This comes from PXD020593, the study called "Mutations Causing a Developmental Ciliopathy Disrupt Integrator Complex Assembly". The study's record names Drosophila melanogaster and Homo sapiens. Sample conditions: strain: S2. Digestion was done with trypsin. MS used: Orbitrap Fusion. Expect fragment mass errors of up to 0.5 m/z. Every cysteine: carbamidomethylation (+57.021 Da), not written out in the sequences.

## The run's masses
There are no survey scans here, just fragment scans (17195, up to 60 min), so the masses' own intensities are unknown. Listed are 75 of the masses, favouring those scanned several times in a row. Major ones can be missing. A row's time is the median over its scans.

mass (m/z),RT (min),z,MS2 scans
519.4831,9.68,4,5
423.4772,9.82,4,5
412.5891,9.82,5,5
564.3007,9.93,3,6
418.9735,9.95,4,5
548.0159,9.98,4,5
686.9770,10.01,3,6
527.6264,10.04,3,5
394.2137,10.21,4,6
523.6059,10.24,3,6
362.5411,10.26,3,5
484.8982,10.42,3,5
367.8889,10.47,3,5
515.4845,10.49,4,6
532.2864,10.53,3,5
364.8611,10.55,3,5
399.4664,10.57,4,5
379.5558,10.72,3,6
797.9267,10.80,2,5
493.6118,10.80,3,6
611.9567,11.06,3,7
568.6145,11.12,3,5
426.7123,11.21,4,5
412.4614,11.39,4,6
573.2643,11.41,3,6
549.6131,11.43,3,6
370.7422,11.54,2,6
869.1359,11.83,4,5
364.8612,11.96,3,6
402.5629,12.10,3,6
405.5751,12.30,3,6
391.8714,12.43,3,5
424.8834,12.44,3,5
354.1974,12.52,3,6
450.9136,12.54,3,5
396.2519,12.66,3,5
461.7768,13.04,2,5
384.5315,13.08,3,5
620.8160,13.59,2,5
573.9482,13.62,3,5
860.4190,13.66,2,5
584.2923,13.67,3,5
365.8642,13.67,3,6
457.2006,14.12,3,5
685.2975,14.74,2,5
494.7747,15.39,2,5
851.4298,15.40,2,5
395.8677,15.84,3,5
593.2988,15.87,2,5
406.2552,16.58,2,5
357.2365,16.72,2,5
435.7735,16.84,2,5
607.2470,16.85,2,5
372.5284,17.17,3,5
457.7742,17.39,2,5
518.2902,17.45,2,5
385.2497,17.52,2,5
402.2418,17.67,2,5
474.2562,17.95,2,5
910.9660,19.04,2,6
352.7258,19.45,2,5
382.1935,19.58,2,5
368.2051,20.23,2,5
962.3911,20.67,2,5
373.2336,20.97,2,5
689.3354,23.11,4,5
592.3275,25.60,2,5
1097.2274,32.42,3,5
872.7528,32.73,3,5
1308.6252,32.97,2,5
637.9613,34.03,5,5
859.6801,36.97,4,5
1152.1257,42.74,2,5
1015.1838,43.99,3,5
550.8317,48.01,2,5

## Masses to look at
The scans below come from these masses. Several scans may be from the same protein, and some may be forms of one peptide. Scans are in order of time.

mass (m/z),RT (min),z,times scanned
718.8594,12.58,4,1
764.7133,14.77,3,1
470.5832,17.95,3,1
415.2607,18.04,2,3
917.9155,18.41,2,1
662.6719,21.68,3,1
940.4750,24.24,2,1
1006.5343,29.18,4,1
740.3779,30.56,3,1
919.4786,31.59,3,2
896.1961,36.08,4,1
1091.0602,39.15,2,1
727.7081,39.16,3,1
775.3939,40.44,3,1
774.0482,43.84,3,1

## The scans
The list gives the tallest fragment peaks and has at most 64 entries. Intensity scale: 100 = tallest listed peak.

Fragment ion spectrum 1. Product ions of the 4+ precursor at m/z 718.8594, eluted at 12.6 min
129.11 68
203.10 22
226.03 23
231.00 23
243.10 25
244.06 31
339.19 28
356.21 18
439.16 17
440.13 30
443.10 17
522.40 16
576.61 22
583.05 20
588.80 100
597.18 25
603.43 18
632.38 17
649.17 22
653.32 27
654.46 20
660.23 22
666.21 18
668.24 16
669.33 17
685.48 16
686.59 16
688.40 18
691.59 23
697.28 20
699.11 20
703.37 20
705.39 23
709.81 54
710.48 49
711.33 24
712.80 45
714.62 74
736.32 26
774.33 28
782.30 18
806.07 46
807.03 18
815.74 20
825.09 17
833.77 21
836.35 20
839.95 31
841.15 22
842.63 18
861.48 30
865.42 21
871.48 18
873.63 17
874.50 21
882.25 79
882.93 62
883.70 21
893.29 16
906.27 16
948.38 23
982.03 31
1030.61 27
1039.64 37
Sequence: QNLTPLKN(deam)GAAPGSVHSNHSSPSSTASPK - fairly high; else QNLTPLKNGAAPGSVHSN(deam)HSSPSSTASPK - very low
These differ only in where the modification sits.
From: Activated Cdc42 kinase Ack (Ack, Q9VZI2)
What each peak is for the first candidate: 588.80: y18 3+, 882.25: y18 2+, 714.62: precursor-H2O 4+, 129.11: y1-H2O, 712.80: y14 2+, 1039.64: y22 2+, 244.06: y2, 839.95: y26 3+, 982.03: y21 2+, 861.48: y9, 339.19: b3-NH3 or y7 2+, 774.33: y8, 736.32: y23 3+, 243.10: b2, 226.03: b2-NH3 or y2-H2O, 948.38: y10, 660.23: y7-NH3, 356.21: b3, 439.16: b4-H2O, 632.38: b13 2+

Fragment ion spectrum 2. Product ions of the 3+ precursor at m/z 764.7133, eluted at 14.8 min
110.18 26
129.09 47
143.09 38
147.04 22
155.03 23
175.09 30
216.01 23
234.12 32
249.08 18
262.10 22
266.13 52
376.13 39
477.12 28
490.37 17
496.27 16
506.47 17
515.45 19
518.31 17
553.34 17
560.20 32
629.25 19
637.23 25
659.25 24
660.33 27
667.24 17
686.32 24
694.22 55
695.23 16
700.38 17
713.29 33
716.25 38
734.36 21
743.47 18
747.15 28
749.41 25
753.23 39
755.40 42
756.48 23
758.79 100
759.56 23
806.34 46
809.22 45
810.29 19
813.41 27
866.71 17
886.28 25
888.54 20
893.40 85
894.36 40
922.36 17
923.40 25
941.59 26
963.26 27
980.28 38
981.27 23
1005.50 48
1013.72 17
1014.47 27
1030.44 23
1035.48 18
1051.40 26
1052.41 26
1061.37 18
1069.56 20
Sequence: HQQQQQQELNHSFVAISNR - high
From: Activated Cdc42 kinase Ack (Ack, Q9VZI2)
What each peak is: 758.79: precursor-H2O 3+, 893.40: y8, 694.22: y12 2+, 266.13: b2, 806.34: y7, 894.36: y8 iso1, 376.13: y3, 560.20: y5, 175.09: y1, 1014.47: y17 2+, 659.25: y6, 1030.44: y9, 629.25: y11 2+, 249.08: b2-NH3, 1035.48: b8, 518.31: b8 2+, 700.38: b11 2+, 866.71: b14 2+

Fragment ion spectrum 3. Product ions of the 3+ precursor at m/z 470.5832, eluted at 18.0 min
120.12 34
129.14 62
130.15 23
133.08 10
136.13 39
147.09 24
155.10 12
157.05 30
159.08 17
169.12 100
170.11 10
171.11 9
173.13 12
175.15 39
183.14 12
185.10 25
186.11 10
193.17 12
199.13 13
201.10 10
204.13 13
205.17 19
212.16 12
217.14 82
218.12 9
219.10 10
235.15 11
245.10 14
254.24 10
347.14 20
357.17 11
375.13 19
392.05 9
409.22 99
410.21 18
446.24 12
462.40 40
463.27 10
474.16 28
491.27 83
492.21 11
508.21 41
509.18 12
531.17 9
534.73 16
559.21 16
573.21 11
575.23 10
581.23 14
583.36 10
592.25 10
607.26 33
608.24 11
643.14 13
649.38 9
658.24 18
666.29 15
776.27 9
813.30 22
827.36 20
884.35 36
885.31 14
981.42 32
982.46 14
Sequence: IMPSPGGYVVPHR - high
From: Programmed cell death protein 4 (Pdcd4, Q9VY91)
What each peak is: 409.22: y3, 491.27: y9 2+, 217.14: a2, 508.21: y4, 175.15: y1, 136.13: Y immonium, 884.35: y8, 607.26: y5, 981.42: y9, 827.36: y7, 205.17: y3 2+, 410.21: y3 iso1, 534.73: y10 2+, 885.31: y8 iso1, 245.10: b2, 982.46: y9 iso1, 509.18: y4 iso1, 608.24: y5 iso1, 583.36: y11 2+

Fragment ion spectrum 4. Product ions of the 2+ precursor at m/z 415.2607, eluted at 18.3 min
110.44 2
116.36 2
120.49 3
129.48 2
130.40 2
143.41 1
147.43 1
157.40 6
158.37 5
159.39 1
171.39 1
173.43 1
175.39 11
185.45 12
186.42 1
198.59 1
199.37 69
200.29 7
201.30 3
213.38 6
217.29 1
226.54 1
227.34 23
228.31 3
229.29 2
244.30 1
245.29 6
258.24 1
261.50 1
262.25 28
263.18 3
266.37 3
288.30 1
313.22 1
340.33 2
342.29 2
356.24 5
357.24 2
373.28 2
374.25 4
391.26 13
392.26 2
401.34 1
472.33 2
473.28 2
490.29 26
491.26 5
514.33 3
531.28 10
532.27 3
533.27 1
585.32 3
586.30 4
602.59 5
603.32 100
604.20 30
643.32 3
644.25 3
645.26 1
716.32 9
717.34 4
Sequence: LILVESR - fairly high
From: Small ribosomal subunit protein uS15 (RpS13, Q03334)
What each peak is: 603.32: y5, 199.37: a2, 604.20: y5 iso1, 262.25: y2, 490.29: y4, 227.34: b2, 391.26: y3, 175.39: y1, 716.32: y6, 491.26: y4 iso1, 586.30: y5-NH3, 374.25: y3-NH3, 717.34: y6 iso1, 585.32: y5-H2O, 392.26: y3 iso1, 473.28: y4-NH3, 340.33: b3

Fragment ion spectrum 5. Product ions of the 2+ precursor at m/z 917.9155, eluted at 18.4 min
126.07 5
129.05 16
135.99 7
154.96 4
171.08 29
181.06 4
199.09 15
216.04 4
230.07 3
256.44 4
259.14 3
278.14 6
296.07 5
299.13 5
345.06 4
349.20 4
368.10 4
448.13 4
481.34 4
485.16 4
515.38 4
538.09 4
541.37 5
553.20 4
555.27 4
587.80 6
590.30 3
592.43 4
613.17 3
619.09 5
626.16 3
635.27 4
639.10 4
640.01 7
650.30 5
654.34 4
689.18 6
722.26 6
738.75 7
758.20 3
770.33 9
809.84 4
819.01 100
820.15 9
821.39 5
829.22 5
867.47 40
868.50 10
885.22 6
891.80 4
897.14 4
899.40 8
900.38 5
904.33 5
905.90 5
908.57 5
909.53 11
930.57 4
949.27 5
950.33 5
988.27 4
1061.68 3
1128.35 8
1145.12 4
Sequence: TPPPSQVCFVSGCENR - fairly high
From: FI01442p (CG10395, A8E6I7)
What each peak is: 819.01: y14 2+, 867.47: b8 or y15 2+, 171.08: a2, 199.09: b2, 770.33: y13 2+, 1128.35: y9, 278.14: b3-H2O, 722.26: y6, 296.07: b3, 181.06: b2-H2O, 635.27: y5, 590.30: b6-H2O

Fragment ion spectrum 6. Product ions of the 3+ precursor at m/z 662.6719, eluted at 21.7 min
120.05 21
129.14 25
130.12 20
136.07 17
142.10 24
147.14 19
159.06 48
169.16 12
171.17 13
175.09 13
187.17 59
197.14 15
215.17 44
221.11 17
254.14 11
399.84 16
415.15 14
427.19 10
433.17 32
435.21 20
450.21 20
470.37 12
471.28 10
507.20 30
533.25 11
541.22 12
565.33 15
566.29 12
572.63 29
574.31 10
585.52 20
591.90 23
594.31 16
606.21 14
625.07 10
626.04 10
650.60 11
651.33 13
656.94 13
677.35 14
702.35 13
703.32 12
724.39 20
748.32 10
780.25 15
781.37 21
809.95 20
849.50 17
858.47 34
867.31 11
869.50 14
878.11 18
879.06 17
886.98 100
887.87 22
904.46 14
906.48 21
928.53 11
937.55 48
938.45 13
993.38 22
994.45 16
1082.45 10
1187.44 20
Sequence: QNNVEAAAAAAATTQSVVNR - fairly high
From: Activated Cdc42 kinase Ack (Ack, Q9VZI2)
What each peak is: 215.17: a2, 906.48: b19 2+, 781.37: b8-NH3, 849.50: b18 2+, 869.50: b9, 904.46: y8, 702.35: y6, 175.09: y1, 1082.45: b12, 574.31: y5

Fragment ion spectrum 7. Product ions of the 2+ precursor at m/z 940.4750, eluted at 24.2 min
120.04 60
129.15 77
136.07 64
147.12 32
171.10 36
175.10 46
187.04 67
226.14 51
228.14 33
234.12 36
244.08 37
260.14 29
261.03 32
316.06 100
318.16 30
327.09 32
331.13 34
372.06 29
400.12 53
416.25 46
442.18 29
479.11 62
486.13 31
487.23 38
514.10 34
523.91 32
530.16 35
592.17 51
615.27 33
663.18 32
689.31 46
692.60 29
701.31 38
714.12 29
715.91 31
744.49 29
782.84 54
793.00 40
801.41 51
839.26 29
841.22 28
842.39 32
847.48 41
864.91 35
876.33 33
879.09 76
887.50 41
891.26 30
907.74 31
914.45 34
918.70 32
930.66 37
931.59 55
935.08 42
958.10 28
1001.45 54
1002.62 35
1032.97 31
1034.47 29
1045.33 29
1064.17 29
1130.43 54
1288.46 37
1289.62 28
Sequence: DAEYLSAESISNSLRPK - high
From: FI01442p (CG10395, A8E6I7)
What each peak is: 316.06: b3, 187.04: b2, 136.07: Y immonium, 479.11: b4, 931.59: precursor-H2O 2+, 1130.43: y10, 782.84: y14 2+, 1001.45: y9, 400.12: y3, 592.17: b5, 801.41: y7, 847.48: y15 2+, 701.31: y13 2+, 244.08: y2, 1002.62: y9 iso1, 914.45: y8, 147.12: y1, 692.60: y13-H2O 2+

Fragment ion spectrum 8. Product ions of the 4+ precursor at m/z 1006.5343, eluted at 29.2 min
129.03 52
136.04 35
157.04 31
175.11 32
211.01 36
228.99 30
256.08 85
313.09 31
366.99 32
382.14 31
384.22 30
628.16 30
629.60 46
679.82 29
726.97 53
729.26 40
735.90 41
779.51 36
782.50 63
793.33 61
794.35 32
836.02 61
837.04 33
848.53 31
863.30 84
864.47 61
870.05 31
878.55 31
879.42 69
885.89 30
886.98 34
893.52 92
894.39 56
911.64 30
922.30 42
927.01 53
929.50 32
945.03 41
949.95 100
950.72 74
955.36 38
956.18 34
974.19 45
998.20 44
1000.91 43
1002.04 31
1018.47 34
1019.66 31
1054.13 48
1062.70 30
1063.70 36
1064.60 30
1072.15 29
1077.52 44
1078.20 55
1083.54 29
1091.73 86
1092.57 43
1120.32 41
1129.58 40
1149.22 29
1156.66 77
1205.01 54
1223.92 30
Sequence: GVVVGPQRPPPPQFQQEGILIDISPDMRPIAEAGTGGAK - fairly high
From: Activated Cdc42 kinase Ack (Ack, Q9VZI2)
What each peak is: 949.95: y19 2+ or b18 2+, 1091.73: y22 2+, 256.08: b3, 793.33: b8 or b15 2+, 129.03: a2 or y1-H2O, 1018.47: b28 3+, 157.04: b2, 1062.70: y21 2+ or b20 2+, 1223.92: y35 3+, 1149.22: b32-H2O 3+

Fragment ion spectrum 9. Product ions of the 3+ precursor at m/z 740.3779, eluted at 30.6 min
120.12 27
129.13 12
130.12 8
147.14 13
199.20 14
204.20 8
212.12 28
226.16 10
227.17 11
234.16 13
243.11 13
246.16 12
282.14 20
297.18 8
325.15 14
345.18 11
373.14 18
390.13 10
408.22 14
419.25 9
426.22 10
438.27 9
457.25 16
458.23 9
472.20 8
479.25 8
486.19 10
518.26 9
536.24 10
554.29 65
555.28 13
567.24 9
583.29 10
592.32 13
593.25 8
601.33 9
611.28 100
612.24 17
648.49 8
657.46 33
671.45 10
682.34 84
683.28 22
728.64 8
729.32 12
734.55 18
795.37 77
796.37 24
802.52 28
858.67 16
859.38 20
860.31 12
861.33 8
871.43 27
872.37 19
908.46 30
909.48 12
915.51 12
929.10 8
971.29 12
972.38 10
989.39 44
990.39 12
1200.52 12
Sequence: QNFLLFDMTTHPLSDNVVK - high
From: Golgi phosphoprotein 3 homolog sauron (sau, Q9VQ93)
What each peak is: 989.39: y17 2+, 802.52: y14 2+, 120.12: F immonium, 871.43: y8, 859.38: y15 2+, 872.37: y8 iso1, 373.14: b3-NH3, 734.55: precursor-H2O 3+, 243.11: b2, 147.14: y1, 729.32: y13 2+, 129.13: y1-H2O, 915.51: y16 2+, 246.16: y2, 345.18: y3, 671.45: y12 2+, 226.16: b2-NH3, 390.13: b3, 929.10: b16-H2O 2+

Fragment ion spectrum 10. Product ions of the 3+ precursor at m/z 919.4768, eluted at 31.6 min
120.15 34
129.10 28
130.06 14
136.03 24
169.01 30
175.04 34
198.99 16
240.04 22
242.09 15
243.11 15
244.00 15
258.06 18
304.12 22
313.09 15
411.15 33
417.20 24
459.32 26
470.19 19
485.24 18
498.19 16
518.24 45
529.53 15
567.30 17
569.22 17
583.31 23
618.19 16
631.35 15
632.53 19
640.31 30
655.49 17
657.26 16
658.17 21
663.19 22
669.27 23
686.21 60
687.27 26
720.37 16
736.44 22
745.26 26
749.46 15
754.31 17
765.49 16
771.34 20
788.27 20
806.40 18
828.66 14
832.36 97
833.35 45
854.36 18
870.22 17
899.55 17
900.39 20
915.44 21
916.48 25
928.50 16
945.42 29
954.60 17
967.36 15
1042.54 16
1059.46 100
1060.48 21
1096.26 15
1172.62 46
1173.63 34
Sequence: SNKENIPALESAAMQLNLSNLTLER - high
From: Activated Cdc42 kinase Ack (Ack, Q9VZI2)
What each peak is: 1059.46: y9, 832.36: y7, 686.21: b6, 1172.62: y10, 833.35: y7 iso1, 518.24: y4, 175.04: y1, 1173.63: y10 iso1, 945.42: y8, 687.27: b6 iso1, 745.26: y6, 417.20: y3, 669.27: b6-NH3, 663.19: b13 2+, 304.12: y2, 1060.48: y9 iso1, 854.36: b8, 967.36: b9, 631.35: y5, 313.09: b3-NH3

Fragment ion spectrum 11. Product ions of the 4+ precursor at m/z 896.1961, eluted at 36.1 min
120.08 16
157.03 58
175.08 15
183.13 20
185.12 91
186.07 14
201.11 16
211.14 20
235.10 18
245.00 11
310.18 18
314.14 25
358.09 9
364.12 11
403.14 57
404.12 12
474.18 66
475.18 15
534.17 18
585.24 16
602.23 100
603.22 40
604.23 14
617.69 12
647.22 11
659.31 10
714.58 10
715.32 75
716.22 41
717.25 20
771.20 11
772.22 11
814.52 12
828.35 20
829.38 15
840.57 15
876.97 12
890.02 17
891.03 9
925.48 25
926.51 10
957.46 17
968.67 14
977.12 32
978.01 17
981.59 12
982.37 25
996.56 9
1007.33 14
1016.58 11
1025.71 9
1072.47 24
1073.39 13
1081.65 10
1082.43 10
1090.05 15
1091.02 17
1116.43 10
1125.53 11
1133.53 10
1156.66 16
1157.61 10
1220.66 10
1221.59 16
Sequence: LAEPIVLEYYEHGDPHEVALSFDEILQAPMR - fairly high
From: Programmed cell death protein 4 (Pdcd4, Q9VY91)
What each peak is: 602.23: y5, 185.12: b2, 715.32: y6, 474.18: y4, 157.03: a2 or y1-H2O, 403.14: y3, 716.22: y6 iso1, 603.22: y5 iso1, 977.12: y17 2+, 314.14: b3, 1072.47: y9, 828.35: y7, 957.46: y8, 585.24: y5-NH3, 120.08: F immonium, 175.08: y1, 475.18: y4 iso1, 1073.39: y9 iso1, 404.12: y3 iso1, 1082.43: b19 2+, 358.09: y6 2+

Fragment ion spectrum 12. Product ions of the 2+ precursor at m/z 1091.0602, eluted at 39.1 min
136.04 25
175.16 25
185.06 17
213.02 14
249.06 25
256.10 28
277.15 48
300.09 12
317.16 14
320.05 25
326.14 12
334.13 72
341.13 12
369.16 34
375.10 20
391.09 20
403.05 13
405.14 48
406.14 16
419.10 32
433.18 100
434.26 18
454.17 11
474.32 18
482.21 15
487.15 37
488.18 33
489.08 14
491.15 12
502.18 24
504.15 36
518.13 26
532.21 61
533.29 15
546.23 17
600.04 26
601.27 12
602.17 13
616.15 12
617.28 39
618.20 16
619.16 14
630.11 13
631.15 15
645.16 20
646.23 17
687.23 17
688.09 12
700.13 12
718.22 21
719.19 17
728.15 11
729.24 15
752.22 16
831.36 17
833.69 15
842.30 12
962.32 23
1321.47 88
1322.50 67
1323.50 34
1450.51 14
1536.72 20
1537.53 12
Sequence: LYGVVLSQPMMMITELAER - high
From: Activated Cdc42 kinase Ack (Ack, Q9VZI2)
What each peak is: 433.18: b4, 1321.47: y11, 334.13: b3, 1322.50: y11 iso1, 532.21: b5, 277.15: b2, 405.14: a4, 617.28: y5, 504.15: a5, 175.16: y1, 249.06: a2, 136.04: Y immonium, 962.32: y8, 718.22: y6, 645.16: b6, 1536.72: y13, 375.10: y3, 434.26: b4 iso1, 831.36: y7, 618.20: y5 iso1, 533.29: b5 iso1, 842.30: b8-H2O, 1537.53: y13 iso1

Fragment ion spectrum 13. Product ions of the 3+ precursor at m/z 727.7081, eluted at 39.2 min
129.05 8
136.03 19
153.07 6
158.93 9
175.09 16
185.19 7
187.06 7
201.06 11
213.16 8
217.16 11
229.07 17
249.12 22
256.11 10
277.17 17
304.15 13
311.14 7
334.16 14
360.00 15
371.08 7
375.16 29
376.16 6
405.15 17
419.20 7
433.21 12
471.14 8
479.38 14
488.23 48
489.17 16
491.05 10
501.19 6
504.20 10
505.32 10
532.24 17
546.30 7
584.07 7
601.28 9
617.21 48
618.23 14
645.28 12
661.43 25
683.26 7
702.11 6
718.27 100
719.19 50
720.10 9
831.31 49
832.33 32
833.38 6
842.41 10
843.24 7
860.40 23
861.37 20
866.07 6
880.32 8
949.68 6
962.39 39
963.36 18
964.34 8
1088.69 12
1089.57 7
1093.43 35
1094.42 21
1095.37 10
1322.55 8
Same neutral mass as scan 12, in a different charge state and at about the same time. Recurring here: scan 12's b5, b6, y1, y3, y5, y6, y7 and y8.
Sequence: LYGVVLSQPMMMITELAER - high
From: Activated Cdc42 kinase Ack (Ack, Q9VZI2)
What each peak is: 718.27: y6, 719.19: y6 iso1, 831.31: y7, 617.21: y5, 488.23: y4, 962.39: y8, 1093.43: y9, 832.33: y7 iso1, 375.16: y3, 661.43: y11 2+, 860.40: b8, 249.12: a2, 1094.42: y9 iso1, 136.03: Y immonium, 963.36: y8 iso1, 405.15: a4, 532.24: b5, 277.17: b2, 175.09: y1, 489.17: y4 iso1, 334.16: b3, 618.23: y5 iso1, 479.38: b9 2+, 304.15: y2, 433.21: b4, 645.28: b6, 217.16: b4 2+, 504.20: a5, 842.41: b8-H2O, 601.28: b11-H2O 2+, 471.14: y4-NH3, 843.24: b8-H2O iso1, 376.16: y3 iso1, 866.07: y15-H2O 2+

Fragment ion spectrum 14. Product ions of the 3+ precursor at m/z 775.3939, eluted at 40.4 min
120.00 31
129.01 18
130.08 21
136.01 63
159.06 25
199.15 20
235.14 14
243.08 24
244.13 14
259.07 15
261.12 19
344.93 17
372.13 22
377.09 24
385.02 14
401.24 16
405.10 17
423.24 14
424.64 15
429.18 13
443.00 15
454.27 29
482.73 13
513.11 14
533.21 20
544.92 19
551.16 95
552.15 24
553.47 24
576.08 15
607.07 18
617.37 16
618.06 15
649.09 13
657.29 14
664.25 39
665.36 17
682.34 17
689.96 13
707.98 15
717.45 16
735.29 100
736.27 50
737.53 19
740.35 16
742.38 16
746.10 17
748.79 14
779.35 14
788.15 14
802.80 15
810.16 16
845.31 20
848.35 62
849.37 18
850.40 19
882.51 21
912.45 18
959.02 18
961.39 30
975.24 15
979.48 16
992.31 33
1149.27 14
Sequence: TQDSEINGFIEELIALPSGYK - high
From: FI01442p (CG10395, A8E6I7)
What each peak is: 735.29: y7, 551.16: y5, 136.01: Y immonium, 848.35: y8, 736.27: y7 iso1, 664.25: y6, 992.31: b9, 120.00: F immonium, 961.39: y9, 552.15: y5 iso1, 553.47: b10 2+, 882.51: y16 2+, 845.31: b8, 849.37: y8 iso1, 129.01: y1-H2O, 682.34: b12 2+, 665.36: y6 iso1, 979.48: b18 2+, 740.35: y13 2+, 424.64: y8 2+, 788.15: b7

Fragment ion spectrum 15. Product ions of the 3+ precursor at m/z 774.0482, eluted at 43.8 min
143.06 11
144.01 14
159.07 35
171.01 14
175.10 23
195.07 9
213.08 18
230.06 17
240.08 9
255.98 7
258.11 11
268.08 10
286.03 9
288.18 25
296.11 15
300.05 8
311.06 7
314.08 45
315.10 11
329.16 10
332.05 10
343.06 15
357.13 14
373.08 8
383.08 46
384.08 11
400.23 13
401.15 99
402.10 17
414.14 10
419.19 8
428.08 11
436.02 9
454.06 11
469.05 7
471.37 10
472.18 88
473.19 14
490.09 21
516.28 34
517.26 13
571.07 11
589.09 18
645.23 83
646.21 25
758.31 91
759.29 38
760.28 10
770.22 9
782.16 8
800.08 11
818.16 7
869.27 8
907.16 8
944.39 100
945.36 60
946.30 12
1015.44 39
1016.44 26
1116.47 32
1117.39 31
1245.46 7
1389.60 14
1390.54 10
Sequence: (ac)-TSTSAVDGGLGSETAWLEDLLR - high
From: Activated Cdc42 kinase Ack (Ack, Q9VZI2)
What each peak is: 944.39: y7, 401.15: y3, 758.31: y6, 645.23: y5, 945.36: y7 iso1, 383.08: y3-H2O, 314.08: b3-H2O, 1015.44: y8, 759.29: y6 iso1, 159.07: W immonium, 516.28: y4, 1116.47: y9, 1016.44: y8 iso1, 288.18: y2, 646.21: y5 iso1, 175.10: y1, 490.09: b5, 589.09: b6, 402.10: y3 iso1, 144.01: b1, 1389.60: y12, 517.26: y4 iso1, 571.07: b6-H2O, 384.08: y3-H2O iso1, 332.05: b3, 1390.54: y12 iso1, 419.19: b4, 782.16: b16 2+, 1245.46: y10, 818.16: b9

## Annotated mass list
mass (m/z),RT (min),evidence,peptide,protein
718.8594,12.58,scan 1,QNLTPLKN(deam)GAAPGSVHSNHSSPSSTASPK (site uncertain),Ack
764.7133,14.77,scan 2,HQQQQQQELNHSFVAISNR,Ack
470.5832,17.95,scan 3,IMPSPGGYVVPHR,Pdcd4
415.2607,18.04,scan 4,LILVESR,RpS13
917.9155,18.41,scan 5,TPPPSQVCFVSGCENR,FI01442p (A8E6I7)
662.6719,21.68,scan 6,QNNVEAAAAAAATTQSVVNR,Ack
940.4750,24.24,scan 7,DAEYLSAESISNSLRPK,FI01442p (A8E6I7)
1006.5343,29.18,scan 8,GVVVGPQRPPPPQFQQEGILIDISPDMRPIAEAGTGGAK,Ack
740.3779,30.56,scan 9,QNFLLFDMTTHPLSDNVVK,sau
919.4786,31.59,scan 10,SNKENIPALESAAMQLNLSNLTLER,Ack
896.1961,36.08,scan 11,LAEPIVLEYYEHGDPHEVALSFDEILQAPMR,Pdcd4
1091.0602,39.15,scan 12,LYGVVLSQPMMMITELAER,Ack
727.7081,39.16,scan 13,LYGVVLSQPMMMITELAER,Ack
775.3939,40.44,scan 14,TQDSEINGFIEELIALPSGYK,FI01442p (A8E6I7)
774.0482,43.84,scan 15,(ac)-TSTSAVDGGLGSETAWLEDLLR,Ack

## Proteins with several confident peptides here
- Scans 1, 2, 6, 8, 10, 12, 13 and 15: 7 peptides of Activated Cdc42 kinase Ack (Ack, Q9VZI2). These scans cover residues 2-23, 190-208, 530-568, 712-736, 799-847 and 879-897 of its 1073 residues.
- Scans 3 and 11: 2 peptides of Programmed cell death protein 4 (Pdcd4, Q9VY91). These scans cover residues 113-125 and 200-230 of its 509 residues.
- Scans 5, 7 and 14: 3 peptides of FI01442p (CG10395, A8E6I7). These scans cover residues 40-56, 152-172 and 266-281 of its 313 residues.